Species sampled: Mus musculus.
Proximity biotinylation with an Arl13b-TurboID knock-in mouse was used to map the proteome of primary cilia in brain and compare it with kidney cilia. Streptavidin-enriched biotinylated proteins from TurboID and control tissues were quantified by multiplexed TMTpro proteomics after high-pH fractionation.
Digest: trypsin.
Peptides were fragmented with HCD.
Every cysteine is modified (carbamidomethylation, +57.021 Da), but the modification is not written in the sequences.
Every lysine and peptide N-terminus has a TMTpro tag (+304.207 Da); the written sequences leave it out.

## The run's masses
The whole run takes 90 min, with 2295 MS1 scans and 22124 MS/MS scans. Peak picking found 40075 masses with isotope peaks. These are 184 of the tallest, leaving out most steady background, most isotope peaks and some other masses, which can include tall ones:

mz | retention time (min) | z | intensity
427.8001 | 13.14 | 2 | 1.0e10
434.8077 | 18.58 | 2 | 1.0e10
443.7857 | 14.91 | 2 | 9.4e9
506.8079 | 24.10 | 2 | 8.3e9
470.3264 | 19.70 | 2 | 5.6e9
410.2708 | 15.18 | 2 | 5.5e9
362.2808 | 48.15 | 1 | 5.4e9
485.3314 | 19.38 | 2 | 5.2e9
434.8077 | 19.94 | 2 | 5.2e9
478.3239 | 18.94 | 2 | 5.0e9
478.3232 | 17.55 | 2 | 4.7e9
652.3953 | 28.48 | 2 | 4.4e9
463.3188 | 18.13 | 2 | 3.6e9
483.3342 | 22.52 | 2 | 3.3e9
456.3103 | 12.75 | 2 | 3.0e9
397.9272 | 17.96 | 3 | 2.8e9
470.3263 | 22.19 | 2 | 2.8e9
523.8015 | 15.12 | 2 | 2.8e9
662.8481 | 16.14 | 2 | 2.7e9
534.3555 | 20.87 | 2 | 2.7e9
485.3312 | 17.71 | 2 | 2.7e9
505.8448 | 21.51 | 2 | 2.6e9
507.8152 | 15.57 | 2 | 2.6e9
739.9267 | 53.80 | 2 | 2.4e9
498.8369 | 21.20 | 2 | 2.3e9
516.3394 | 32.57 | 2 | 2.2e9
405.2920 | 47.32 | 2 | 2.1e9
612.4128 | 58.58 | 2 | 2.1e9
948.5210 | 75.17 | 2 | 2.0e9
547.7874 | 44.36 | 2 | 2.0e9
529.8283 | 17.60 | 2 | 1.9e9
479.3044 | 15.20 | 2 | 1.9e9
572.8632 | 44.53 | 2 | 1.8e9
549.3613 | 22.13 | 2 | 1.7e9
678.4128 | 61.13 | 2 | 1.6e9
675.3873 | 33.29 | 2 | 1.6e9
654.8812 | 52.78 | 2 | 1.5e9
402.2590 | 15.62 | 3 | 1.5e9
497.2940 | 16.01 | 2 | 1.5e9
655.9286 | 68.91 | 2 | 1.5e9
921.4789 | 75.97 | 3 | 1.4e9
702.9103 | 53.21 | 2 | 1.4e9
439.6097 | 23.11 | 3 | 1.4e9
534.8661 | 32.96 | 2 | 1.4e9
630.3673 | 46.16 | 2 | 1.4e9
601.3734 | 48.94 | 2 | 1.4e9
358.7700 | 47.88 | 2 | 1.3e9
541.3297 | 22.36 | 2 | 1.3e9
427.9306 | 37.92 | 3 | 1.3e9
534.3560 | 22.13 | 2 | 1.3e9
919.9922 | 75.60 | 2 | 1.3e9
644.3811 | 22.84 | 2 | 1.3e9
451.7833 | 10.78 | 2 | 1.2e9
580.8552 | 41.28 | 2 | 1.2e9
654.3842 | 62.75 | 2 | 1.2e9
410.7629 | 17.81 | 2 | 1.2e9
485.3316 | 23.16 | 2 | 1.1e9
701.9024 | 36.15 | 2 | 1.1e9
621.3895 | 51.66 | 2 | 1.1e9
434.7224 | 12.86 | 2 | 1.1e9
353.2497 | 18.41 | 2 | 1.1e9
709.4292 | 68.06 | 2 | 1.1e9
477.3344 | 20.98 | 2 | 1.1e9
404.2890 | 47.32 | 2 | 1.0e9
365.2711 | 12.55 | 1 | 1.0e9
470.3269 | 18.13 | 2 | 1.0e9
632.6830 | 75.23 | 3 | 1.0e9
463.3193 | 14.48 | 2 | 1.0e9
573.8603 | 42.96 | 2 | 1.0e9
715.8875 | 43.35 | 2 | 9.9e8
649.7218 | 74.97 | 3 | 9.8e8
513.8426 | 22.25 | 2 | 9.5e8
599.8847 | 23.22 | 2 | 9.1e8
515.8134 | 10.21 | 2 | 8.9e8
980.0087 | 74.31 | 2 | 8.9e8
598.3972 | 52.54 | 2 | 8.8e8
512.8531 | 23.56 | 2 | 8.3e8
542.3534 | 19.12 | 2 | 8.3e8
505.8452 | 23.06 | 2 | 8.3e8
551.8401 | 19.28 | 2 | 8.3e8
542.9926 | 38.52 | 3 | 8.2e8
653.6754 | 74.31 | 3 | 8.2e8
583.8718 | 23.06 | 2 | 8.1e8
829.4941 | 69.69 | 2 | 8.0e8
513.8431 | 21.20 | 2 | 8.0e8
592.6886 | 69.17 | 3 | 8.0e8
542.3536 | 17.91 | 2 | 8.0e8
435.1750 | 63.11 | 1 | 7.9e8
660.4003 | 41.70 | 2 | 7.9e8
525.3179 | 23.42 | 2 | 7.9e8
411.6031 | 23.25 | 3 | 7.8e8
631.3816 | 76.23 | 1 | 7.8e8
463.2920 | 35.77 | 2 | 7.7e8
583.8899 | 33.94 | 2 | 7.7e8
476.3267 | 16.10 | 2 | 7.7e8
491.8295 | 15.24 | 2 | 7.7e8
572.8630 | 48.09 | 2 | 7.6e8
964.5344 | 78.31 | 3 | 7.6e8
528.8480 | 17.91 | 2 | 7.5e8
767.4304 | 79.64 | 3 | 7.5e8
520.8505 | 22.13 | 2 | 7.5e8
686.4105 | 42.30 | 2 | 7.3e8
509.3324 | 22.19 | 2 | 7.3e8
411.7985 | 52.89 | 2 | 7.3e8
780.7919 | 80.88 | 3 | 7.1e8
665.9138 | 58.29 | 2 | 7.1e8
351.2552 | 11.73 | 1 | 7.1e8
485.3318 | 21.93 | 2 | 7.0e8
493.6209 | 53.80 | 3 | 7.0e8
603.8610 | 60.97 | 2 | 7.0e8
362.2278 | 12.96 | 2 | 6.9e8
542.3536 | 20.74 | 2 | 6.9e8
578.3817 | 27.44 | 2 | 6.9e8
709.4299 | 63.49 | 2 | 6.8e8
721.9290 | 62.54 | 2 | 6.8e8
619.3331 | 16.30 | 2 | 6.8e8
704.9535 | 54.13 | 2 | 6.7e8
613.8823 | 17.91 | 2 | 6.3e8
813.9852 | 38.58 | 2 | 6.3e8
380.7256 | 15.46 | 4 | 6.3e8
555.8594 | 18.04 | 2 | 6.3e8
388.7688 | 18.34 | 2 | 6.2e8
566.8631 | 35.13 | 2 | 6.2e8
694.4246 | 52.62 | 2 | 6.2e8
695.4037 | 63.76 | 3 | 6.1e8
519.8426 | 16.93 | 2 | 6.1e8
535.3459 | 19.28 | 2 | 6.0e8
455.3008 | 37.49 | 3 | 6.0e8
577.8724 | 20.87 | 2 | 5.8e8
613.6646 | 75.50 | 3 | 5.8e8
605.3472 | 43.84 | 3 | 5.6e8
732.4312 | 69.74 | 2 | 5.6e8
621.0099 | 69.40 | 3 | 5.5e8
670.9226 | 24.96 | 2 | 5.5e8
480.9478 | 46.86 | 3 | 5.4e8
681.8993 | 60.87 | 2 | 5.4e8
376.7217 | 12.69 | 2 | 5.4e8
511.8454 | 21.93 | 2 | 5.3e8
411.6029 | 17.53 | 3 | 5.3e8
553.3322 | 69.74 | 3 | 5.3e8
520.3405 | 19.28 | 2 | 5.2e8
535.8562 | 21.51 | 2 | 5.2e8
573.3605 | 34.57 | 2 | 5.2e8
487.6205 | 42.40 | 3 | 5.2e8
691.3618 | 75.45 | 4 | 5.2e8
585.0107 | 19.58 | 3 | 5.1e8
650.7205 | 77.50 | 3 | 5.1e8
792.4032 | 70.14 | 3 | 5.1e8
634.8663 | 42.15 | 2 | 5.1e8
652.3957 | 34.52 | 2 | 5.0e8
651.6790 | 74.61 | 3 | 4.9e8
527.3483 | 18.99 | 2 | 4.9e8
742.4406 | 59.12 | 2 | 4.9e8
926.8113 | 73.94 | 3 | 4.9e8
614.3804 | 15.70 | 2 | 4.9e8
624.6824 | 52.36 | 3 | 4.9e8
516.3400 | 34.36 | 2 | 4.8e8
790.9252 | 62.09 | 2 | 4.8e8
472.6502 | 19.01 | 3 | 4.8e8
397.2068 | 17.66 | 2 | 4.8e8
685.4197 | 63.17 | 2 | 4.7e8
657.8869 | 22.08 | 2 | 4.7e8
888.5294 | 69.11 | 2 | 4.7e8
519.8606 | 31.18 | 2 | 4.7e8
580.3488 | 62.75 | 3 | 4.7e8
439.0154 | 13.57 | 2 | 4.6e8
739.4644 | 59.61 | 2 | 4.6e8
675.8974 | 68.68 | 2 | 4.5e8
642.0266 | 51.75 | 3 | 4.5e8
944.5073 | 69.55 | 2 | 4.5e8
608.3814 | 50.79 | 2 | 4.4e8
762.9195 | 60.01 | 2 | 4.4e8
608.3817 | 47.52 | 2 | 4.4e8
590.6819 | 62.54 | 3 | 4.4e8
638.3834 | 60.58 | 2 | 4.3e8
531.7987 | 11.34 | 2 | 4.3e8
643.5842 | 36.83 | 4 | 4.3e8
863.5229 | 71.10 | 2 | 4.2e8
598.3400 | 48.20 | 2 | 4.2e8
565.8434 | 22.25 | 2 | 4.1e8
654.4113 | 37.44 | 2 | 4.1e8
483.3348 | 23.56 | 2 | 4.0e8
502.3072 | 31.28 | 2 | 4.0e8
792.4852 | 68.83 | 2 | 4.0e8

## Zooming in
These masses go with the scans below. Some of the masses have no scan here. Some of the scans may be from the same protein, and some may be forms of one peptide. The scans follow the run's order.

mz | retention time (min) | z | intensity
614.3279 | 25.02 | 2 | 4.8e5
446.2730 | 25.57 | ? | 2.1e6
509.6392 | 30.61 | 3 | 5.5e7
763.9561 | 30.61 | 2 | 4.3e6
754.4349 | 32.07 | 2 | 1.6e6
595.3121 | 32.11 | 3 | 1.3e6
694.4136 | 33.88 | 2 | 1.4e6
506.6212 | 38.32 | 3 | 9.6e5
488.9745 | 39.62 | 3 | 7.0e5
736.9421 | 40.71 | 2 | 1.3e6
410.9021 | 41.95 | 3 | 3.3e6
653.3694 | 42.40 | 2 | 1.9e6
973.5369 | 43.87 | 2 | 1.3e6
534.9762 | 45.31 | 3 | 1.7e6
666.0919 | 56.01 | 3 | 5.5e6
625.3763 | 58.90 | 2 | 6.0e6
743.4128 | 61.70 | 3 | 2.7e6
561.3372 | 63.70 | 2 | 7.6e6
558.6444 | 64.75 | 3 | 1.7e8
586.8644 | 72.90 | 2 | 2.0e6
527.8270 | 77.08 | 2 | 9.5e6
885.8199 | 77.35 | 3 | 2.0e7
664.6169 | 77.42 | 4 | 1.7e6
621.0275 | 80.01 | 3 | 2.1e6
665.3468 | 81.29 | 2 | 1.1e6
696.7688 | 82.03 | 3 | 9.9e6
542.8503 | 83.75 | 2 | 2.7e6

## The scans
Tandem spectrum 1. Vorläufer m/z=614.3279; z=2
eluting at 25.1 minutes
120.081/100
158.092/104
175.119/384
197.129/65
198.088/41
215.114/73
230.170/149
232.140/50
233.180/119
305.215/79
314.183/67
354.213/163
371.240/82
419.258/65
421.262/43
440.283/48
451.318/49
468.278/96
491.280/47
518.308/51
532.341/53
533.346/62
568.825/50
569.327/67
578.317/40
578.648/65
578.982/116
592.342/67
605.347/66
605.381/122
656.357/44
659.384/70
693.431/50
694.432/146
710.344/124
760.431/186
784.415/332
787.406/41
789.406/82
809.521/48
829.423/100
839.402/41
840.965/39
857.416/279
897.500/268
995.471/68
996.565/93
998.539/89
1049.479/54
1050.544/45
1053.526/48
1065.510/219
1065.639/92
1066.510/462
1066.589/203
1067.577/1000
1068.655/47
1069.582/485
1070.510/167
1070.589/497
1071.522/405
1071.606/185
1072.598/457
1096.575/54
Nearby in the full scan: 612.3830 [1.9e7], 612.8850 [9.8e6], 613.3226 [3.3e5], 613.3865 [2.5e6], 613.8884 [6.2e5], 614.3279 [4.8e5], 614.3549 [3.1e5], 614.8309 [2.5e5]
Shortlist:
- GTCSFPVR (confidence 95%)
Source protein: Numb-like protein (Numbl, O08919)
Matched peaks:
| m/z | ion |
|---|---|
| 120.081 | imm F |
| 158.092 | y(1)-NH3 |
| 175.119 | y(1) |
| 305.215 | whole tag |
| 354.213 | y(3)-NH3 |
| 371.240 | y(3) |
| 518.308 | y(4) |
| 605.347 | y(5) |
| 710.344 | b(4) |
| 829.423 | a(5) |
| 839.402 | b(5)-H2O |
| 857.416 | b(5) |
| 1053.526 | b(7) |
Probable co-eluting peptide: YTSQIVGR, charge 2, m/z 614.35; its peaks: y(2) 232.140, b(2) 569.327, b(3) 656.357, y(6) 659.384, y(7) 760.431, b(4) 784.415, b(5) 897.500, b(6) 996.565

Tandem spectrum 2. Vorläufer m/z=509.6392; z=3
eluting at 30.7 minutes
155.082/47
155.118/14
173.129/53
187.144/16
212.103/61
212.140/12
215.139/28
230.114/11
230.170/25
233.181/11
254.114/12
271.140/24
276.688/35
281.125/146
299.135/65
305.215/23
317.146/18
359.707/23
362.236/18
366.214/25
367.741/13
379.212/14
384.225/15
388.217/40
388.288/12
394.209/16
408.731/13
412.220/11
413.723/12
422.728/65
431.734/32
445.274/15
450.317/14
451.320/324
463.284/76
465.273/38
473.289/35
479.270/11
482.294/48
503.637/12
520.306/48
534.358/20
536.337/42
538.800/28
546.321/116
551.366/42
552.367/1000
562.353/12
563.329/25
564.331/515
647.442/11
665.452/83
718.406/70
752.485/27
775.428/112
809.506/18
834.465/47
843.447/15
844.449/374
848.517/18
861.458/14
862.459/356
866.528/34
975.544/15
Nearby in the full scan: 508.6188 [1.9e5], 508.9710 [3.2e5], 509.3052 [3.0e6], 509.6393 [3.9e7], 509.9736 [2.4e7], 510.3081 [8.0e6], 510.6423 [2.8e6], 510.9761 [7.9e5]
Shortlist:
- AGDLNSITK (confidence 98%)
Source protein: A-kinase anchor protein 6 (Akap6, Q2VEB4)
Matched peaks:
| m/z | ion |
|---|---|
| 187.144 | internal-IT-CO |
| 215.139 | internal-IT |
| 276.688 | y(2)++ |
| 305.215 | whole tag |
| 367.741 | y(4)-H2O++ |
| 451.320 | y(1) |
| 503.637 | prec-H2O+++ |
| 520.306 | a(3) |
| 534.358 | y(2)-H2O |
| 552.367 | y(2) |
| 647.442 | y(3)-H2O |
| 665.452 | y(3) |
| 752.485 | y(4) |
| 775.428 | b(5) |
| 834.465 | a(6) |
| 844.449 | b(6)-H2O |
| 848.517 | y(5)-H2O |
| 862.459 | b(6) |
| 866.528 | y(5) |
| 975.544 | b(7) |

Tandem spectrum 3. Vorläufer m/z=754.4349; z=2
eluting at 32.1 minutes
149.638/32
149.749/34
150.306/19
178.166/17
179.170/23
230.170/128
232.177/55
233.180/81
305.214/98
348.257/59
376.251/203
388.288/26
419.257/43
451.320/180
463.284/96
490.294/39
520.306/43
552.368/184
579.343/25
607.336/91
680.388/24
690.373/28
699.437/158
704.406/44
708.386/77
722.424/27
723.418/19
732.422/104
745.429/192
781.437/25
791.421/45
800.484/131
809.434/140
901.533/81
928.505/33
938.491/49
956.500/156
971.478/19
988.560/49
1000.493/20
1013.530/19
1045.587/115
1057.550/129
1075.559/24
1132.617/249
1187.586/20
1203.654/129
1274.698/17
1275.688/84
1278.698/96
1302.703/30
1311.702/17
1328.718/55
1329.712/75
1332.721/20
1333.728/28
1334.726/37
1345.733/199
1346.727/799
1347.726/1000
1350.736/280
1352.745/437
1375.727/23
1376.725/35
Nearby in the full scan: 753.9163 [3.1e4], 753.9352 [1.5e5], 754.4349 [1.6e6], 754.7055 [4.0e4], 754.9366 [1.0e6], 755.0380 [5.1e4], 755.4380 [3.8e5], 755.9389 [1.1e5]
Shortlist:
- ASGSTTFTK (confidence 99%)
Source protein: Pre-mRNA-processing-splicing factor 8 (Prpf8, Q99PV0)
Matched peaks:
| m/z | ion |
|---|---|
| 305.214 | whole tag |
| 348.257 | a(1) |
| 376.251 | b(1) |
| 451.320 | y(1) |
| 463.284 | b(2) |
| 520.306 | b(3) |
| 552.368 | y(2) |
| 579.343 | a(4) |
| 607.336 | b(4) |
| 680.388 | a(5) |
| 690.373 | b(5)-H2O |
| 699.437 | y(3) |
| 708.386 | b(5) |
| 745.429 | prec-H2O++ |
| 781.437 | a(6) |
| 791.421 | b(6)-H2O |
| 800.484 | y(4) |
| 809.434 | b(6) |
| 901.533 | y(5) |
| 928.505 | a(7) |
| 938.491 | b(7)-H2O |
| 956.500 | b(7) |
| 988.560 | y(6) |
| 1045.587 | y(7) |
| 1057.550 | b(8) |
| 1132.617 | y(8) |

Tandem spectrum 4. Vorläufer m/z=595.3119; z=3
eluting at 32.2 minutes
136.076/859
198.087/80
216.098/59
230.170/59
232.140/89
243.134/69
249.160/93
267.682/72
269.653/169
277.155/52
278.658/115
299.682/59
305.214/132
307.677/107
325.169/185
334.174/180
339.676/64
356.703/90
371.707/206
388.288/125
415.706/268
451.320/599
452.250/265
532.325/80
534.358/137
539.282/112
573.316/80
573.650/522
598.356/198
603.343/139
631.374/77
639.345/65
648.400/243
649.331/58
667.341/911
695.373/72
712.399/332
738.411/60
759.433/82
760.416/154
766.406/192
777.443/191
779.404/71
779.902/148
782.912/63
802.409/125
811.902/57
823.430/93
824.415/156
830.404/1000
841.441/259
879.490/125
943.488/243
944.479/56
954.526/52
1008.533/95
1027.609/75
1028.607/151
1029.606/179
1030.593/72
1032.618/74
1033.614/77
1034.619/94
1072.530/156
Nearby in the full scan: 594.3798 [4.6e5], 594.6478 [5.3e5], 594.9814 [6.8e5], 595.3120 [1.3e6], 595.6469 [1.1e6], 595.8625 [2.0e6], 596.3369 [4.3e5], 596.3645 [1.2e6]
Shortlist:
- M[Oxidation]SQYLENM[Oxidation]K (confidence 99%)
Source protein: NADH-cytochrome b5 reductase 3 (Cyb5r3, Q9DCN2)
Matched peaks:
| m/z | ion |
|---|---|
| 136.076 | imm Y |
| 198.087 | internal-SQ-H2O |
| 216.098 | internal-SQ |
| 243.134 | internal-LE |
| 249.160 | internal-YL-CO |
| 267.682 | y(2)-CH4SO++ |
| 277.155 | internal-YL |
| 299.682 | y(2)++ |
| 305.214 | whole tag |
| 356.703 | y(3)++ |
| 451.320 | y(1) |
| 452.250 | b(1) |
| 534.358 | y(2)-CH4SO |
| 539.282 | b(2) |
| 598.356 | y(2) |
| 603.343 | b(3)-CH4SO |
| 639.345 | a(3) |
| 648.400 | y(3)-CH4SO |
| 649.331 | b(3)-H2O |
| 667.341 | b(3) |
| 695.373 | y(3)-NH3 |
| 712.399 | y(3) |
| 766.406 | b(4)-CH4SO |
| 777.443 | y(4)-CH4SO |
| 802.409 | a(4) |
| 823.430 | y(4)-H2O |
| 824.415 | y(4)-NH3 |
| 830.404 | b(4) |
| 841.441 | y(4) |
| 879.490 | b(5)-CH4SO |
| 943.488 | b(5) |
| 954.526 | y(5) |
| 1008.533 | b(6)-CH4SO |
| 1072.530 | b(6) |

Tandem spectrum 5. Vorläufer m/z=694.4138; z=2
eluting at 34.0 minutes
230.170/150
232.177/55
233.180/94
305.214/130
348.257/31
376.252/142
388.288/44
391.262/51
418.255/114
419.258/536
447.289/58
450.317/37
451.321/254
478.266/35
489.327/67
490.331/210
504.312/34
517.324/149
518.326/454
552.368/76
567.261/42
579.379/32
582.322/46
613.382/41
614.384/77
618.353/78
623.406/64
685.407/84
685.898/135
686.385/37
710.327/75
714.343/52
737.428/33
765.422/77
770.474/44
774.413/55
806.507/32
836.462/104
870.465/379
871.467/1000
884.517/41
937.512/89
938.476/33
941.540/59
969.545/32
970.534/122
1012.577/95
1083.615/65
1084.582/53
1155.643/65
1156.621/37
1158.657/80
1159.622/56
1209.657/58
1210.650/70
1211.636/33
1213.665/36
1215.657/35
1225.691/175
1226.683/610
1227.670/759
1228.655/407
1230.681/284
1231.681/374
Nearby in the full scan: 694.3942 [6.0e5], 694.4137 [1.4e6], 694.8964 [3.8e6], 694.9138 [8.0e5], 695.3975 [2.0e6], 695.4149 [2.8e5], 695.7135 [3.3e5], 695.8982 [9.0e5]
Shortlist:
- AAGNFATK (confidence 99%)
Source protein: Afadin (Afdn, Q9QZQ1)
Matched peaks:
| m/z | ion |
|---|---|
| 305.214 | whole tag |
| 348.257 | a(1) |
| 376.252 | b(1) |
| 447.289 | b(2) |
| 451.321 | y(1) |
| 504.312 | b(3) |
| 552.368 | y(2) |
| 618.353 | b(4) |
| 623.406 | y(3) |
| 685.407 | prec-H2O++ |
| 685.898 | prec-NH3++ |
| 737.428 | a(5) |
| 765.422 | b(5) |
| 770.474 | y(4) |
| 836.462 | b(6) |
| 884.517 | y(5) |
| 937.512 | b(7) |
| 941.540 | y(6) |
| 1012.577 | y(7) |

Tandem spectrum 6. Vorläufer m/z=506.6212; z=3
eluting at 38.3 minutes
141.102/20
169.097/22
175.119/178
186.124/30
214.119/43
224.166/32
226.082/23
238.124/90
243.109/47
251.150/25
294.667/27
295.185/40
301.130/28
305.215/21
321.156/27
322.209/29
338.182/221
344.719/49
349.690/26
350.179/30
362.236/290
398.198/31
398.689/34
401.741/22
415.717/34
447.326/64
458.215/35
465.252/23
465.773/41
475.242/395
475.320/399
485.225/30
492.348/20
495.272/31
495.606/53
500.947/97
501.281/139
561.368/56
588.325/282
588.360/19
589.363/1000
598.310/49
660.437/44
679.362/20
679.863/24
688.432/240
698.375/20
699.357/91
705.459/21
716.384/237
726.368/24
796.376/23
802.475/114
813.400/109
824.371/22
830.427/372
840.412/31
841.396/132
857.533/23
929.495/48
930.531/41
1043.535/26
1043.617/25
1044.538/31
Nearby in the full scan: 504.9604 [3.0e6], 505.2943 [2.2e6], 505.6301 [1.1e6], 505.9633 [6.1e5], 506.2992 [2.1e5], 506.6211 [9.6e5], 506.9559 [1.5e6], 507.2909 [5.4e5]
Shortlist:
- GINVNQLHYR (confidence 99%)
Source protein: Inositol polyphosphate 5-phosphatase OCRL (Ocrl, Q6NVF0)
Matched peaks:
| m/z | ion |
|---|---|
| 175.119 | y(1) |
| 186.124 | internal-NV-CO |
| 214.119 | internal-NV |
| 238.124 | y(3)++ |
| 243.109 | internal-NQ |
| 251.150 | internal-LH |
| 294.667 | y(4)++ |
| 301.130 | internal-HY |
| 305.215 | whole tag |
| 321.156 | y(2)-NH3 |
| 338.182 | y(2) |
| 350.179 | y(5)-NH3++ |
| 362.236 | b(1) |
| 415.717 | y(6)++ |
| 447.326 | a(2) |
| 458.215 | y(3)-NH3 |
| 465.252 | y(7)++ |
| 475.242 | y(3) |
| 475.320 | b(2) |
| 500.947 | prec-NH3+++ |
| 501.281 | prec-NH3+++ isotope |
| 561.368 | a(3) |
| 588.325 | y(4) |
| 589.363 | b(3) |
| 660.437 | a(4) |
| 688.432 | b(4) |
| 699.357 | y(5)-NH3 |
| 716.384 | y(5) |
| 802.475 | b(5) |
| 813.400 | y(6)-NH3 |
| 830.427 | y(6) |
| 929.495 | y(7) |
| 930.531 | b(6) |
| 1043.535 | y(8) |
| 1043.617 | b(7) |
| 1044.538 | y(8) isotope |

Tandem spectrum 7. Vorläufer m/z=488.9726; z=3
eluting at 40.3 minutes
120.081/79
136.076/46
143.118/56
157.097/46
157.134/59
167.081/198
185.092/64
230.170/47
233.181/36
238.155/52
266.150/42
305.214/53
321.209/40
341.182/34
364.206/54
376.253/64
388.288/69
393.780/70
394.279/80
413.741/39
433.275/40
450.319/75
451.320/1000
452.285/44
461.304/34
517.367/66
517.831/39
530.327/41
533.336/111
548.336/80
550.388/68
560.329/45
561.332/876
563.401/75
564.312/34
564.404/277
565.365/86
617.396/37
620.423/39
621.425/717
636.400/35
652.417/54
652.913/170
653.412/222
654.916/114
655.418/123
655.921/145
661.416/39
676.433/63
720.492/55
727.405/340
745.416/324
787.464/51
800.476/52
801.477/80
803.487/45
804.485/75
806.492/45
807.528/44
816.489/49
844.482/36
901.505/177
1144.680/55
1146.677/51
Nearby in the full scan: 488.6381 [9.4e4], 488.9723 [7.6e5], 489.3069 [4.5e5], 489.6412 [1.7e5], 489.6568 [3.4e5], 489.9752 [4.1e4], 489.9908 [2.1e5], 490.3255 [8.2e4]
Shortlist:
- AGGAPSVGIK (confidence 99%)
Source protein: Proteasome subunit alpha type-2 (Psma2, P49722)
Matched peaks:
| m/z | ion |
|---|---|
| 157.097 | internal-VG |
| 167.081 | internal-PS-H2O |
| 185.092 | internal-PS |
| 305.214 | whole tag |
| 341.182 | internal-PSVG |
| 376.253 | b(1) |
| 433.275 | b(2) |
| 451.320 | y(1) |
| 533.336 | a(4) |
| 561.332 | b(4) |
| 564.404 | y(2) |
| 621.425 | y(3) |
| 720.492 | y(4) |
| 727.405 | b(6)-H2O |
| 745.416 | b(6) |
| 807.528 | y(5) |
| 816.489 | a(7) |
| 844.482 | b(7) |
| 901.505 | b(8) |

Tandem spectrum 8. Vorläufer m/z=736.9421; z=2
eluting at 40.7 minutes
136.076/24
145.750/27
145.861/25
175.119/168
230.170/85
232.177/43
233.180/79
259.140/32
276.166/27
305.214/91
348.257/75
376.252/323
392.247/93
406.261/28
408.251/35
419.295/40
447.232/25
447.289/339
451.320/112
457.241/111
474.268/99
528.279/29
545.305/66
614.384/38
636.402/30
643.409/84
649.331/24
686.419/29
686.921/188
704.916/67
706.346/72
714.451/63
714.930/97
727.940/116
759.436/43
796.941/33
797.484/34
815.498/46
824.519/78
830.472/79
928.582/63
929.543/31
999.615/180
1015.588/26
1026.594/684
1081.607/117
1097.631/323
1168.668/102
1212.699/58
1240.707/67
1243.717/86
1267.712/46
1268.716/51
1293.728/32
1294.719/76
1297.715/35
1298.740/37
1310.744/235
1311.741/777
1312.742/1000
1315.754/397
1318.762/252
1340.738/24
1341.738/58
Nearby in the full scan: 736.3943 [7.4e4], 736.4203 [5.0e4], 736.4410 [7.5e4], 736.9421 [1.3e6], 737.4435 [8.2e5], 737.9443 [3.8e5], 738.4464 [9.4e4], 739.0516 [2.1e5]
Shortlist:
- AAPVATLAPTTR (confidence 99%)
Source protein: Calmodulin-regulated spectrin-associated protein 3 (Camsap3, Q80VC9)
Matched peaks:
| m/z | ion |
|---|---|
| 175.119 | y(1) |
| 259.140 | y(2)-NH3 |
| 276.166 | y(2) |
| 305.214 | whole tag |
| 348.257 | a(1) |
| 376.252 | b(1) |
| 419.295 | a(2) |
| 447.289 | b(2) |
| 457.241 | y(4)-NH3 |
| 474.268 | y(4) |
| 528.279 | y(5)-NH3 |
| 545.305 | y(5) |
| 643.409 | b(4) |
| 714.451 | b(5) |
| 727.940 | prec-H2O++ |
| 759.436 | y(7) |
| 797.484 | b(6)-H2O |
| 815.498 | b(6) |
| 830.472 | y(8) |
| 928.582 | b(7) |
| 929.543 | y(9) |
| 999.615 | b(8) |
| 1026.594 | y(10) |
| 1097.631 | y(11) |

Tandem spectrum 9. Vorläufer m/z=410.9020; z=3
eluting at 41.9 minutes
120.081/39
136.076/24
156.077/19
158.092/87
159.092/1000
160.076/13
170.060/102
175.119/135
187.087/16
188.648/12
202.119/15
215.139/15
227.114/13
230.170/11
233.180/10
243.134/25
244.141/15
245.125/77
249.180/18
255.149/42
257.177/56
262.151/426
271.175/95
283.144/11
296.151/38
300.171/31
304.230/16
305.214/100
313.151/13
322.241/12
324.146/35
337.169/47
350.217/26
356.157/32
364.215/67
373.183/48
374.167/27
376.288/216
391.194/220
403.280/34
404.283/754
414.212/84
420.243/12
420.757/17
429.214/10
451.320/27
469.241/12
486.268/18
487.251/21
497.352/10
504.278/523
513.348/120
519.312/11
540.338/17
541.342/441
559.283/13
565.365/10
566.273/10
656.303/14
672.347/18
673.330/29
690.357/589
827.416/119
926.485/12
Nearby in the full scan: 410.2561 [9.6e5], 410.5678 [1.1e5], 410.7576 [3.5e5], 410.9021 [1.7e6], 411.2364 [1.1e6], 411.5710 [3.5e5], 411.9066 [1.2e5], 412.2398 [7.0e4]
Shortlist:
- VHWLESR (confidence 99%)
Source protein: Pre-mRNA-processing-splicing factor 8 (Prpf8, Q99PV0)
Matched peaks:
| m/z | ion |
|---|---|
| 158.092 | y(1)-NH3 |
| 159.092 | imm W |
| 175.119 | y(1) |
| 215.139 | internal-LE-CO |
| 243.134 | internal-LE |
| 244.141 | y(2)-H2O |
| 245.125 | y(2)-NH3 |
| 262.151 | y(2) |
| 271.175 | b(2)++ |
| 296.151 | internal-HW-CO |
| 300.171 | internal-WL |
| 305.214 | whole tag |
| 324.146 | internal-HW |
| 337.169 | y(5)-NH3++ |
| 364.215 | b(3)++ |
| 373.183 | y(3)-H2O |
| 374.167 | y(3)-NH3 |
| 376.288 | a(1) |
| 391.194 | y(3) |
| 404.283 | b(1) |
| 414.212 | y(6)++ |
| 420.757 | b(4)++ |
| 429.214 | internal-WLE |
| 486.268 | y(4)-H2O |
| 487.251 | y(4)-NH3 |
| 504.278 | y(4) |
| 513.348 | a(2) |
| 541.342 | b(2) |
| 566.273 | internal-HWLE |
| 672.347 | y(5)-H2O |
| 673.330 | y(5)-NH3 |
| 690.357 | y(5) |
| 827.416 | y(6) |

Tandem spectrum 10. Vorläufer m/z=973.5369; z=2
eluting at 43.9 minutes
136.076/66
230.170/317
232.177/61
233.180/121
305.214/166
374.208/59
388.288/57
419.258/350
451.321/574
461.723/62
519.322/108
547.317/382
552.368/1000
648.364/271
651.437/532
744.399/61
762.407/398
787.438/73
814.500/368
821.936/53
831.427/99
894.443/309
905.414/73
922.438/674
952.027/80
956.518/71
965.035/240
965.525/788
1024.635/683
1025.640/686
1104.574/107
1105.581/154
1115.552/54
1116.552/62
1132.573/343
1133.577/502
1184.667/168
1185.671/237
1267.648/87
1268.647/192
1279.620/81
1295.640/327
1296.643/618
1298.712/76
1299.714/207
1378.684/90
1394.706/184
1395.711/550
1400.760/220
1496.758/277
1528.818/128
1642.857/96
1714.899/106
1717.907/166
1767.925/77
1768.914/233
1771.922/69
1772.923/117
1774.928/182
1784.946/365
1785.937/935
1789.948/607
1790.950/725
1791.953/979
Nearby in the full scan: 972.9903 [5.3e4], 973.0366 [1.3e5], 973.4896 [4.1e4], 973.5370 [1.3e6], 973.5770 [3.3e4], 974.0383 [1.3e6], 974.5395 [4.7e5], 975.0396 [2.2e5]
Shortlist:
- NQTNCPLYVTK (confidence 99%)
Source protein: Dihydropyrimidinase-related protein 2 (Dpysl2, O08553)
Matched peaks:
| m/z | ion |
|---|---|
| 136.076 | imm Y |
| 305.214 | whole tag |
| 374.208 | internal-PLY |
| 419.258 | b(1) |
| 451.321 | y(1) |
| 519.322 | a(2) |
| 547.317 | b(2) |
| 552.368 | y(2) |
| 648.364 | b(3) |
| 651.437 | y(3) |
| 744.399 | b(4)-H2O |
| 762.407 | b(4) |
| 814.500 | y(4) |
| 894.443 | a(5) |
| 905.414 | b(5)-NH3 |
| 922.438 | b(5) |
| 1024.635 | y(6) |
| 1025.640 | y(6) isotope |
| 1104.574 | a(7) |
| 1115.552 | b(7)-NH3 |
| 1116.552 | b(7)-NH3 isotope |
| 1132.573 | b(7) |
| 1184.667 | y(7) |
| 1185.671 | y(7) isotope |
| 1267.648 | a(8) |
| 1295.640 | b(8) |
| 1298.712 | y(8) |
| 1394.706 | b(9) |

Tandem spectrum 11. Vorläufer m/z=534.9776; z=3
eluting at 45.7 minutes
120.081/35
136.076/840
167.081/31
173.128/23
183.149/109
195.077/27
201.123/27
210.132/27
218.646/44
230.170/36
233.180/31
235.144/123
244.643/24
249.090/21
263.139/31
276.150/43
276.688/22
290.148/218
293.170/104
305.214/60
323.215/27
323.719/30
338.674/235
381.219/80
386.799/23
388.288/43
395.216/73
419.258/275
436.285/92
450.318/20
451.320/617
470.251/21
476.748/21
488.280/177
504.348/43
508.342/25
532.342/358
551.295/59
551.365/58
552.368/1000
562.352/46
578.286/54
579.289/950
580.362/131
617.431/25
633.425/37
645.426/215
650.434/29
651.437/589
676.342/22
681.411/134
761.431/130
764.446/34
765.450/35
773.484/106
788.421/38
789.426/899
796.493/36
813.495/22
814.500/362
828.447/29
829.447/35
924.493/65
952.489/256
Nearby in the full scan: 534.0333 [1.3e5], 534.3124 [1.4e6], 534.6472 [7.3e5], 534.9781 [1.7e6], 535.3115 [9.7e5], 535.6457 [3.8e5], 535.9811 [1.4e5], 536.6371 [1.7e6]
Compared with scan 10, this peptide measures about 343.15 Da lighter. The peaks in common include scan 10's b(1), y(1), y(2), y(3) and y(4). Shifted by that mass: scan 10's b(5) to 579.289 (b(2) here), b(7) to 789.426 (b(4) here), b(8) to 952.489 (b(5) here).
Shortlist:
- NCPLYVTK (confidence 99%)
Source protein: Dihydropyrimidinase-related protein 2 (Dpysl2, O08553) (or a close relative)
Matched peaks:
| m/z | ion |
|---|---|
| 136.076 | imm Y |
| 173.128 | internal-VT-CO |
| 201.123 | internal-VT |
| 235.144 | internal-YV-CO |
| 263.139 | internal-YV |
| 276.688 | y(2)++ |
| 305.214 | whole tag |
| 419.258 | b(1) |
| 451.320 | y(1) |
| 551.295 | a(2) |
| 552.368 | y(2) |
| 579.289 | b(2) |
| 633.425 | y(3)-H2O |
| 651.437 | y(3) |
| 676.342 | b(3) |
| 761.431 | a(4) |
| 789.426 | b(4) |
| 796.493 | y(4)-H2O |
| 814.500 | y(4) |
| 924.493 | a(5) |
| 952.489 | b(5) |

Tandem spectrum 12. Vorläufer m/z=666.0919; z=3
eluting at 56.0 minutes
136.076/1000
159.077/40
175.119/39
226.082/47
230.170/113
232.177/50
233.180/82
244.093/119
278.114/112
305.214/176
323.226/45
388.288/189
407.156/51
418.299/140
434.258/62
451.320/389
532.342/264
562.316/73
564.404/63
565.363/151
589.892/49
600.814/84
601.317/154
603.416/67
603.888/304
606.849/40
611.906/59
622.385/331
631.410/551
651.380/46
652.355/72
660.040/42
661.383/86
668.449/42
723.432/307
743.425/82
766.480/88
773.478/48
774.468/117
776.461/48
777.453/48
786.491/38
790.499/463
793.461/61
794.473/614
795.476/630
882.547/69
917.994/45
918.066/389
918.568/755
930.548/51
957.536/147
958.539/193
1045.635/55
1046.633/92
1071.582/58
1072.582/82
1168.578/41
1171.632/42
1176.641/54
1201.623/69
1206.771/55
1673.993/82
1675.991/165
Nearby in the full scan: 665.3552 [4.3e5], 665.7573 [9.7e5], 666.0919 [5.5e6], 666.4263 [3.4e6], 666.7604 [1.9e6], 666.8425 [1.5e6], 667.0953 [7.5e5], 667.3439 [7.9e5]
Shortlist:
- EGAVLKPELK (confidence 99%)
Source protein: Proteasome adapter and scaffold protein ECM29 (Ecpas, Q6PDI5)
Matched peaks:
| m/z | ion |
|---|---|
| 305.214 | whole tag |
| 434.258 | b(1) |
| 451.320 | y(1) |
| 562.316 | b(3) |
| 564.404 | y(2) |
| 603.888 | b(6)++ |
| 611.906 | y(5)++ |
| 661.383 | b(4) |
| 668.449 | y(6)++ |
| 773.478 | b(9)++ |
| 774.468 | b(5) |
| 790.499 | y(4) |
| 1206.771 | b(6) |

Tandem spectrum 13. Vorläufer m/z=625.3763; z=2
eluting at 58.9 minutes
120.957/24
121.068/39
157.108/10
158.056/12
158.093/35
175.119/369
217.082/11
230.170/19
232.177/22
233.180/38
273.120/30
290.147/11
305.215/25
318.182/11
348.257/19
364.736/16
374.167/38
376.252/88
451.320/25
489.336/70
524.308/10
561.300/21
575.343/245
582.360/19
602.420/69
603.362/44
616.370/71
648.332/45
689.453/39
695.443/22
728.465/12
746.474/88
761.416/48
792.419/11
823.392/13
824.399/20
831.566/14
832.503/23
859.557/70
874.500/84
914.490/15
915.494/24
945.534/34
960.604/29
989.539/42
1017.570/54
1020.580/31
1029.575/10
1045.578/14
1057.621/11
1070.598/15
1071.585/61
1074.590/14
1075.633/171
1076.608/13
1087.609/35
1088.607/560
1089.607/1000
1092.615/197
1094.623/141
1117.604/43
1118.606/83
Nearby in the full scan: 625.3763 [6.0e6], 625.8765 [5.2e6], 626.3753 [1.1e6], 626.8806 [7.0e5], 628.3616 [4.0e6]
Shortlist:
- ALLSGLTDR (confidence 99%)
Source protein: Proteasome adapter and scaffold protein ECM29 (Ecpas, Q6PDI5)
Matched peaks:
| m/z | ion |
|---|---|
| 157.108 | y(1)-H2O |
| 158.093 | y(1)-NH3 |
| 175.119 | y(1) |
| 273.120 | y(2)-NH3 |
| 290.147 | y(2) |
| 305.215 | whole tag |
| 348.257 | a(1) |
| 374.167 | y(3)-NH3 |
| 376.252 | b(1) |
| 489.336 | b(2) |
| 561.300 | y(5) |
| 602.420 | b(3) |
| 616.370 | prec-H2O++ |
| 648.332 | y(6) |
| 689.453 | b(4) |
| 728.465 | b(5)-H2O |
| 746.474 | b(5) |
| 761.416 | y(7) |
| 831.566 | a(6) |
| 859.557 | b(6) |
| 874.500 | y(8) |
| 960.604 | b(7) |
| 1057.621 | b(8)-H2O |
| 1075.633 | b(8) |

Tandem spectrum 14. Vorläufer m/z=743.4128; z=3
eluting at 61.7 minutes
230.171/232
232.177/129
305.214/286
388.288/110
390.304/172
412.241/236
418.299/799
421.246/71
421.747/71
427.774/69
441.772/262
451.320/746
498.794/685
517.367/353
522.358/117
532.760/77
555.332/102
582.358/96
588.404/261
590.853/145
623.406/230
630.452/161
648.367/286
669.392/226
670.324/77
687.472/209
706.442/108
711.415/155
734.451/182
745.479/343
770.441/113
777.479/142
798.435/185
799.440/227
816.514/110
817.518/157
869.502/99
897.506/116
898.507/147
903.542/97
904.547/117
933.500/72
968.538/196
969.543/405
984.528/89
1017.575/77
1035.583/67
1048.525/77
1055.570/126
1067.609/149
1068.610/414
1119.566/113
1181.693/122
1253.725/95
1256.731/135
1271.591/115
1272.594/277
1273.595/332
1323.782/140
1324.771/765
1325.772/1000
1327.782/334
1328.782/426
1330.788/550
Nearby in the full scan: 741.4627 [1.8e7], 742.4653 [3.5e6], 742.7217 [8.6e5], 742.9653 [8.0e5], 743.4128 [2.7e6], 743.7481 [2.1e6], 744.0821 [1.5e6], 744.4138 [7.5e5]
Shortlist:
- LIVDHNIADYM[Oxidation]TAK (confidence 95%)
Source protein: Pre-mRNA-processing-splicing factor 8 (Prpf8, Q99PV0)
Matched peaks:
| m/z | ion |
|---|---|
| 305.214 | whole tag |
| 390.304 | a(1) |
| 418.299 | b(1) |
| 441.772 | b(5)++ |
| 451.320 | y(1) |
| 498.794 | b(6)++ |
| 522.358 | y(2) |
| 555.332 | b(7)++ |
| 590.853 | b(8)++ |
| 623.406 | y(3) |
| 630.452 | b(3) |
| 648.367 | b(9)++ |
| 706.442 | y(4)-CH4SO |
| 745.479 | b(4) |
| 770.441 | y(4) |
| 869.502 | y(5)-CH4SO |
| 933.500 | y(5) |
| 984.528 | y(6)-CH4SO |
| 1048.525 | y(6) |
| 1055.570 | y(7)-CH4SO |
| 1119.566 | y(7) |

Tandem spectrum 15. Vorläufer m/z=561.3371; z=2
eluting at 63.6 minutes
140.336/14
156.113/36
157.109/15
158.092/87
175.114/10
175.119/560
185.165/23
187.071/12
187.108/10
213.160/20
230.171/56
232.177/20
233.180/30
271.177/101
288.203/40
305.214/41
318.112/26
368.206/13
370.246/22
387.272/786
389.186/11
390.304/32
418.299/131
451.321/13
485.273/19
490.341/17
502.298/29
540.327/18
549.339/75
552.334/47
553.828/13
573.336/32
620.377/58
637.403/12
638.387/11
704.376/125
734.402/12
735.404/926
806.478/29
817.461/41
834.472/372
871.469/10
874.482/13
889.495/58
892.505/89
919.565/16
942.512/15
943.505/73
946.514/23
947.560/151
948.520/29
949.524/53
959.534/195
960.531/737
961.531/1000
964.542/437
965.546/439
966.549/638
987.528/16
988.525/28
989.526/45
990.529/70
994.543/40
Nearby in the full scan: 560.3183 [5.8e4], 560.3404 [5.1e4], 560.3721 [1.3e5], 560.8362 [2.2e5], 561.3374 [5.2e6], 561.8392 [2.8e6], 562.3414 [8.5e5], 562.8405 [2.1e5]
Shortlist:
- LMADVLR (confidence 99%)
Source protein: Inositol-trisphosphate 3-kinase A (Itpka, Q8R071)
Matched peaks:
| m/z | ion |
|---|---|
| 157.109 | y(1)-H2O |
| 158.092 | y(1)-NH3 |
| 175.119 | y(1) |
| 185.165 | internal-VL-CO |
| 187.071 | internal-AD |
| 213.160 | internal-VL |
| 271.177 | y(2)-NH3 |
| 288.203 | y(2) |
| 305.214 | whole tag |
| 318.112 | internal-MAD |
| 370.246 | y(3)-NH3 |
| 387.272 | y(3) |
| 390.304 | a(1) |
| 418.299 | b(1) |
| 485.273 | y(4)-NH3 |
| 502.298 | y(4) |
| 549.339 | b(2) |
| 552.334 | prec-H2O++ |
| 573.336 | y(5) |
| 620.377 | b(3) |
| 704.376 | y(6) |
| 735.404 | b(4) |
| 806.478 | a(5) |
| 834.472 | b(5) |
| 919.565 | a(6) |
| 947.560 | b(6) |

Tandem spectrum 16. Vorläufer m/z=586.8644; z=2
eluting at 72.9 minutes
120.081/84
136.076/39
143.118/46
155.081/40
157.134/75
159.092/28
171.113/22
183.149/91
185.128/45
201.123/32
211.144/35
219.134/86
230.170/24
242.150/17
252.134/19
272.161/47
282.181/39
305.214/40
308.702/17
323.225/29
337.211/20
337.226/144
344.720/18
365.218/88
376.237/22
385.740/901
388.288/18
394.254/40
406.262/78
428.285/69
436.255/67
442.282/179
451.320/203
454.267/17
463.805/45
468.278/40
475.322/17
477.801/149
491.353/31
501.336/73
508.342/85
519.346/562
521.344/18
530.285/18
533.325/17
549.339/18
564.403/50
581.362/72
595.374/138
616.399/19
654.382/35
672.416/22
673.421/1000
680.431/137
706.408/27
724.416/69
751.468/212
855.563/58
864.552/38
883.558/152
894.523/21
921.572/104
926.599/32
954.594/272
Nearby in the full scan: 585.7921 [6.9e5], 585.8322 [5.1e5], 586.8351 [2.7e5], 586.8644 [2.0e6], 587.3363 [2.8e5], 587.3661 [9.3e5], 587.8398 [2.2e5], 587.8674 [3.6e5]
Shortlist:
- TLPGPLALS (confidence 99%)
Source protein: Calmodulin-regulated spectrin-associated protein 3 (Camsap3, Q80VC9)
Matched peaks:
| m/z | ion |
|---|---|
| 201.123 | y(2)-H2O |
| 219.134 | y(2) |
| 252.134 | internal-PGP |
| 272.161 | y(3)-H2O |
| 282.181 | internal-PLA |
| 305.214 | whole tag |
| 365.218 | internal-LPGP |
| 406.262 | b(1) |
| 436.255 | internal-PGPLA |
| 491.353 | a(2) |
| 501.336 | b(2)-H2O |
| 519.346 | b(2) |
| 549.339 | internal-PGPLAL |
| 616.399 | b(3) |
| 654.382 | y(7) |
| 673.421 | b(4) |
| 855.563 | a(6) |
| 883.558 | b(6) |
| 926.599 | a(7) |
| 954.594 | b(7) |

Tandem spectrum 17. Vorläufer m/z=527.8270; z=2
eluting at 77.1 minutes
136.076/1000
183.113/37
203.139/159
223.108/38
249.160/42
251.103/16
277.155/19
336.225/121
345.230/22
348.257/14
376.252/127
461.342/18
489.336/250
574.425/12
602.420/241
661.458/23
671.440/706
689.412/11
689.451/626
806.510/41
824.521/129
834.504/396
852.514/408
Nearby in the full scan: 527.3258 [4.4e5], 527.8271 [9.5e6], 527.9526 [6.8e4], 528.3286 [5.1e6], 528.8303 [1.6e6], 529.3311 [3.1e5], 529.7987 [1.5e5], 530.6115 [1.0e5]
Shortlist:
- AILSYLA (confidence 98%)
Source protein: Glutathione S-transferase A4 (Gsta4, P24472)
Matched peaks:
| m/z | ion |
|---|---|
| 136.076 | imm Y |
| 203.139 | y(2) |
| 223.108 | internal-SY-CO |
| 249.160 | internal-YL-CO |
| 251.103 | internal-SY |
| 277.155 | internal-YL |
| 348.257 | a(1) |
| 376.252 | b(1) |
| 461.342 | a(2) |
| 489.336 | b(2) |
| 574.425 | a(3) |
| 602.420 | b(3) |
| 661.458 | a(4) |
| 671.440 | b(4)-H2O |
| 689.451 | b(4) |
| 824.521 | a(5) |
| 834.504 | b(5)-H2O |
| 852.514 | b(5) |

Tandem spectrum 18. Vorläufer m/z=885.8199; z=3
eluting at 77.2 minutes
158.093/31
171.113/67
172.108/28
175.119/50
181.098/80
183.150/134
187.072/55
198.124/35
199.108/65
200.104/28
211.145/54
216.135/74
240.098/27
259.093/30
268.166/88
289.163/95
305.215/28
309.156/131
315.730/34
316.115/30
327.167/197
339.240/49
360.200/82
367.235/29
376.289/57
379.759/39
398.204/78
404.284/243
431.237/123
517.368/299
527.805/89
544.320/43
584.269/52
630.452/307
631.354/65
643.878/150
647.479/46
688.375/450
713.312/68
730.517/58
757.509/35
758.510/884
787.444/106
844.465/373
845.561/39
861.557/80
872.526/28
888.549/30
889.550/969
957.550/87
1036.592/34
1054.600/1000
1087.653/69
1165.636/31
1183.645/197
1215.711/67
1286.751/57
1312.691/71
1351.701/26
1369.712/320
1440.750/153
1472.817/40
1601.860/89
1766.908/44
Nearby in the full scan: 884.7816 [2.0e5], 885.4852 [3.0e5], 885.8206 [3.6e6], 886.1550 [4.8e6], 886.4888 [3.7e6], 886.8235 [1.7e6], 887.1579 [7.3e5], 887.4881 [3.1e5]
Shortlist:
- VLLQMPTQAGEEPLGVGSIAAGGR (confidence 99%)
Source protein: Histidine--tRNA ligase, cytoplasmic (Hars1, Q61035)
Matched peaks:
| m/z | ion |
|---|---|
| 158.093 | y(1)-NH3 |
| 171.113 | internal-LG |
| 172.108 | internal-QA-CO |
| 175.119 | y(1) |
| 181.098 | internal-PT-H2O |
| 183.150 | internal-PL-CO |
| 187.072 | internal-GE |
| 199.108 | internal-PT |
| 200.104 | internal-QA |
| 211.145 | internal-PL |
| 259.093 | internal-EE |
| 268.166 | internal-PLG |
| 289.163 | y(3) |
| 305.215 | whole tag |
| 309.156 | internal-PTQ-H2O |
| 316.115 | internal-GEE |
| 327.167 | internal-PTQ |
| 360.200 | y(4) |
| 367.235 | internal-PLGV |
| 376.289 | a(1) |
| 398.204 | internal-PTQA |
| 404.284 | b(1) |
| 431.237 | y(5) |
| 517.368 | b(2) |
| 527.805 | y(12)++ |
| 544.320 | y(6) |
| 584.269 | internal-PTQAGE |
| 630.452 | b(3) |
| 631.354 | y(7) |
| 688.375 | y(8) |
| 730.517 | a(4) |
| 758.510 | b(4) |
| 787.444 | y(9) |
| 844.465 | y(10) |
| 861.557 | a(5) |
| 872.526 | b(5)-NH3 |
| 889.550 | b(5) |
| 957.550 | y(11) |
| 1036.592 | y(12)-H2O |
| 1054.600 | y(12) |
| 1087.653 | b(7) |
| 1165.636 | y(13)-H2O |
| 1183.645 | y(13) |
| 1215.711 | b(8) |
| 1286.751 | b(9) |
| 1312.691 | y(14) |
| 1351.701 | y(15)-H2O |
| 1369.712 | y(15) |
| 1440.750 | y(16) |
| 1472.817 | b(11) |
| 1601.860 | b(12) |
| 1766.908 | y(19) |

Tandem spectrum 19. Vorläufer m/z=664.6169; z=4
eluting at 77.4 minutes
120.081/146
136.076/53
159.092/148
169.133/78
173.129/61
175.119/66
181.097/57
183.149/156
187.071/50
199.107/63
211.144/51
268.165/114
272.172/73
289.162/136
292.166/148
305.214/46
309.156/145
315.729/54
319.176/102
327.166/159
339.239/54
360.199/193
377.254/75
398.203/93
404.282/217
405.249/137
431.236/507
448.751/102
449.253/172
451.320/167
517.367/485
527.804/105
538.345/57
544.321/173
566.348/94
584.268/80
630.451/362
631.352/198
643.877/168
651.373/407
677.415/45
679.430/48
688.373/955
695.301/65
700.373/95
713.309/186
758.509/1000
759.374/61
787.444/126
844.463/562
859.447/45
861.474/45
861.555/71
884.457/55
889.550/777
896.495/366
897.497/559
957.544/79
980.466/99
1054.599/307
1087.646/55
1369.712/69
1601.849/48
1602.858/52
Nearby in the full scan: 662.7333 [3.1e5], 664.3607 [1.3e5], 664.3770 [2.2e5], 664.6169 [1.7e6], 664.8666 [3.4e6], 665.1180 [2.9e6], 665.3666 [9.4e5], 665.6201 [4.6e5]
Same neutral mass as scan 18, at another charge and at about the same time. Recurring here: scan 18's y(7), y(8), y(9), y(10), y(11), y(12), y(12)++ and y(15).
Shortlist:
- VLLQMPTQAGEEPLGVGSIAAGGR (confidence 99%)
Source protein: Histidine--tRNA ligase, cytoplasmic (Hars1, Q61035)
Matched peaks:
| m/z | ion |
|---|---|
| 175.119 | y(1) |
| 181.097 | internal-PT-H2O |
| 183.149 | internal-PL-CO |
| 187.071 | internal-GE |
| 199.107 | internal-PT |
| 211.144 | internal-PL |
| 268.165 | internal-PLG |
| 289.162 | y(3) |
| 305.214 | whole tag |
| 309.156 | internal-PTQ-H2O |
| 327.166 | internal-PTQ |
| 360.199 | y(4) |
| 398.203 | internal-PTQA |
| 404.282 | b(1) |
| 431.236 | y(5) |
| 517.367 | b(2) |
| 527.804 | y(12)++ |
| 544.321 | y(6) |
| 584.268 | internal-PTQAGE |
| 630.451 | b(3) |
| 631.352 | y(7) |
| 688.373 | y(8) |
| 758.509 | b(4) |
| 787.444 | y(9) |
| 844.463 | y(10) |
| 861.555 | a(5) |
| 889.550 | b(5) |
| 957.544 | y(11) |
| 1054.599 | y(12) |
| 1087.646 | b(7) |
| 1369.712 | y(15) |
| 1601.849 | b(12) |
| 1602.858 | b(12) isotope |

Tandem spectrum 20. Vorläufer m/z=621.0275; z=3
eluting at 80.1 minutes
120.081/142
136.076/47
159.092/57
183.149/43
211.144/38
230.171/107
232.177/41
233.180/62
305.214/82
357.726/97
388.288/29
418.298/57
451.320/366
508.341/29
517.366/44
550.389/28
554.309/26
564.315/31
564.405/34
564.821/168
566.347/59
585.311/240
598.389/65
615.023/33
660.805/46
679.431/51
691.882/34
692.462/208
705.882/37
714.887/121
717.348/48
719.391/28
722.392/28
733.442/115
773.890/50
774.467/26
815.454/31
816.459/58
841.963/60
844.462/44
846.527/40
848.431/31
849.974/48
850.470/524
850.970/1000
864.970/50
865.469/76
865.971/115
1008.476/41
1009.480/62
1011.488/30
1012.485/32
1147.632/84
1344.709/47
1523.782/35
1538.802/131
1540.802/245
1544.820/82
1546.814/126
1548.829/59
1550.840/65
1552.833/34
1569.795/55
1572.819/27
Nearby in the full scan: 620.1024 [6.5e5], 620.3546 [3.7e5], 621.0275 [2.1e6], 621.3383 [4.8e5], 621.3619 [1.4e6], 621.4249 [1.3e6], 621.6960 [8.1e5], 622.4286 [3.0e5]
Shortlist:
- LVSELWDAGIK and a sodium ion in place of a proton (+21.982 Da), position not fixed by the fragments (confidence 90%)
Source protein: Histidine--tRNA ligase, cytoplasmic (Hars1, Q61035)
Matched peaks:
| m/z | ion |
|---|---|
| 159.092 | imm W |
| 305.214 | whole tag |
| 418.298 | b(1) |
| 451.320 | y(1) |
| 517.366 | b(2) |
| 564.405 | y(2) |
| 564.821 | y(7)++ |
| 615.023 | prec-H2O+++ |
| 692.462 | y(4) |
| 722.392 | y(10)++ |
| 733.442 | b(4) |
| 846.527 | b(5) |
| 1344.709 | y(9) |

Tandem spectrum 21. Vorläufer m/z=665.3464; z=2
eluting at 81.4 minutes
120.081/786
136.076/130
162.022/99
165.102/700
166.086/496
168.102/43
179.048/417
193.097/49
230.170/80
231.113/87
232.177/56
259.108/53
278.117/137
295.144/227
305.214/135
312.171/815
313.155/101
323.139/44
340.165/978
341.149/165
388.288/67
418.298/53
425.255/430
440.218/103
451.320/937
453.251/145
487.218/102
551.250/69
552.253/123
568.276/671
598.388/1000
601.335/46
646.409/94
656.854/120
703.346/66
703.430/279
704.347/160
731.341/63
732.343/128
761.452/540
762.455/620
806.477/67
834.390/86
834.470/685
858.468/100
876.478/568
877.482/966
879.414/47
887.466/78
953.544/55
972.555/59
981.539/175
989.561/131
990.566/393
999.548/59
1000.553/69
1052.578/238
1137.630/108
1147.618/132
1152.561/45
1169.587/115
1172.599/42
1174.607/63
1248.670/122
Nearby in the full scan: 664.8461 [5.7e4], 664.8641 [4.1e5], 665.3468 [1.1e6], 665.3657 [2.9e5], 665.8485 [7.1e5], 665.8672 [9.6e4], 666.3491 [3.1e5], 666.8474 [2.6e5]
Shortlist:
- ILDGMFAVC (confidence 99%)
Source protein: Histidine--tRNA ligase, cytoplasmic (Hars1, Q61035)
Matched peaks:
| m/z | ion |
|---|---|
| 120.081 | imm F |
| 179.048 | y(1) |
| 278.117 | y(2) |
| 305.214 | whole tag |
| 418.298 | b(1) |
| 646.409 | b(3) |
| 703.430 | b(4) |
| 806.477 | a(5) |
| 834.470 | b(5) |
| 953.544 | a(6) |
| 981.539 | b(6) |
| 1052.578 | b(7) |

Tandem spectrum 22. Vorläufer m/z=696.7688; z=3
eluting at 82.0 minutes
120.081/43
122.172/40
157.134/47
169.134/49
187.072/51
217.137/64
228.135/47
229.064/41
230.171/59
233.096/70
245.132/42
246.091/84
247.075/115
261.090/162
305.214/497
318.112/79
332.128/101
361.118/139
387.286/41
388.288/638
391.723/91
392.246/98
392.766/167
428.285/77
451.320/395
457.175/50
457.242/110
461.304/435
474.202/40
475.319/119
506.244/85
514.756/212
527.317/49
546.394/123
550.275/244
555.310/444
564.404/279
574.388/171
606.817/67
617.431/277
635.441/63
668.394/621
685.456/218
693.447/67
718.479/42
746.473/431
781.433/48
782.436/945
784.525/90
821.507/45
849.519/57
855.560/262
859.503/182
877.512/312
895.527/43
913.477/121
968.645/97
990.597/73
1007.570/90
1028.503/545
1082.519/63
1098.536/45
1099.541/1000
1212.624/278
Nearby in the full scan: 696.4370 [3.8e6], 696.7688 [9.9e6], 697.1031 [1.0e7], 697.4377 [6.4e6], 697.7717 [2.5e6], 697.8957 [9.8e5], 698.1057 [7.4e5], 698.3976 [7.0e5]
Shortlist:
- GIPLVAIIGEQELK (confidence 90%)
Source protein: Histidine--tRNA ligase, cytoplasmic (Hars1, Q61035)
Matched peaks:
| m/z | ion |
|---|---|
| 305.214 | whole tag |
| 451.320 | y(1) |
| 475.319 | b(2) |
| 546.394 | y(2)-H2O |
| 564.404 | y(2) |
| 685.456 | b(4) |
| 693.447 | y(3) |
| 784.525 | b(5) |
| 821.507 | y(4) |
| 855.560 | b(6) |
| 968.645 | b(7) |
| 1007.570 | y(6) |

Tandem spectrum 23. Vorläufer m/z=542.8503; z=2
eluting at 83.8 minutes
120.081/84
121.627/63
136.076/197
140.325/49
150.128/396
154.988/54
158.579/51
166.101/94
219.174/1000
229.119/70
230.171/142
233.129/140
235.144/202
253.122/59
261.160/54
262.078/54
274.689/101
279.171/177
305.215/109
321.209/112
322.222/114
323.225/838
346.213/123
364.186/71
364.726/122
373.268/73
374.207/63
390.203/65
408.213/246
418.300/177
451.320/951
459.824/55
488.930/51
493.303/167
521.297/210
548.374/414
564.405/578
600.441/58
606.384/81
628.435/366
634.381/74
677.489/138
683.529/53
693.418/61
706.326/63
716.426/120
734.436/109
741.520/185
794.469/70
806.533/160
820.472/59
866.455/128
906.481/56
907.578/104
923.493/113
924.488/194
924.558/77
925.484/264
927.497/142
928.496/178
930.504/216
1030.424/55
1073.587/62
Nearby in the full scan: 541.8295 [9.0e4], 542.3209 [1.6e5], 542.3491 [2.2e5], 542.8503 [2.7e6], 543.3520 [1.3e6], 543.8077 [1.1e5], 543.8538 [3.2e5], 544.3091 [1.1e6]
Shortlist: no reliable match

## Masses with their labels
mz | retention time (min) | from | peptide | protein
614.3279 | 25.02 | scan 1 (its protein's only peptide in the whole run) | GTCSFPVR | Numbl (rests on one peptide)
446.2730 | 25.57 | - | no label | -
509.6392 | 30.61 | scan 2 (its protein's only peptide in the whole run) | AGDLNSITK | Akap6 (rests on one peptide)
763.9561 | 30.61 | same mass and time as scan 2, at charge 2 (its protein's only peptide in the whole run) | AGDLNSITK | Akap6 (rests on one peptide)
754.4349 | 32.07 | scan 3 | ASGSTTFTK | Prpf8
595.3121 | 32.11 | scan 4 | M[Oxidation]SQYLENM[Oxidation]K | Cyb5r3
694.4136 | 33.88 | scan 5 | AAGNFATK | Afdn
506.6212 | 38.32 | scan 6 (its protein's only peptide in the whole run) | GINVNQLHYR | Ocrl (rests on one peptide)
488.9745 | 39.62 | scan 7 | AGGAPSVGIK | Psma2
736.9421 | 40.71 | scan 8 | AAPVATLAPTTR | Camsap3
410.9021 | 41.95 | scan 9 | VHWLESR | Prpf8
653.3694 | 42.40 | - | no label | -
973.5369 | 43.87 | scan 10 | NQTNCPLYVTK | Dpysl2
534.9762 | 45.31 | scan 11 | NCPLYVTK | Dpysl2 (or a close relative)
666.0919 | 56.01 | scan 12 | EGAVLKPELK | Ecpas
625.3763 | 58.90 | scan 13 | ALLSGLTDR | Ecpas
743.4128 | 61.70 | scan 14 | LIVDHNIADYM[Oxidation]TAK | Prpf8
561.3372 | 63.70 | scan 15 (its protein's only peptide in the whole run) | LMADVLR | Itpka (rests on one peptide)
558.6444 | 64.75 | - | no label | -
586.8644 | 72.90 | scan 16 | TLPGPLALS | Camsap3
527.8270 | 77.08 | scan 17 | AILSYLA | Gsta4
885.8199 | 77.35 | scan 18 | VLLQMPTQAGEEPLGVGSIAAGGR | Hars1
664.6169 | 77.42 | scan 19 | VLLQMPTQAGEEPLGVGSIAAGGR | Hars1
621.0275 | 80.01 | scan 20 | LVSELWDAGIK with a sodium ion in place of a proton (+21.982 Da); the site is not settled | Hars1
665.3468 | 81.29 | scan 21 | ILDGMFAVC | Hars1
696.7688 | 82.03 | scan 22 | GIPLVAIIGEQELK | Hars1
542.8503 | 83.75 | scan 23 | no label | -

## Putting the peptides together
- Scans 3, 9 and 14: 3 peptides of Pre-mRNA-processing-splicing factor 8 (Prpf8, Q99PV0). These scans cover residues 814-820, 999-1012 and 1250-1258 of its 2335 residues.
- Scans 8 and 16: 2 peptides of Calmodulin-regulated spectrin-associated protein 3 (Camsap3, Q80VC9). These scans cover residues 155-163 and 953-964 of its 1252 residues.
- Scans 10 and 11: 2 peptides of Dihydropyrimidinase-related protein 2 (Dpysl2, O08553). These scans cover residues 244-254 of its 572 residues. 1 of the peptides could also come from a close relative.
- Scans 12 and 13: 2 peptides of Proteasome adapter and scaffold protein ECM29 (Ecpas, Q6PDI5). These scans cover residues 311-320 and 1399-1407 of its 1840 residues.
- Scans 18, 19, 20, 21 and 22: 4 peptides of Histidine--tRNA ligase, cytoplasmic (Hars1, Q61035). These scans cover residues 216-224, 339-362, 427-437 and 459-472 of its 509 residues.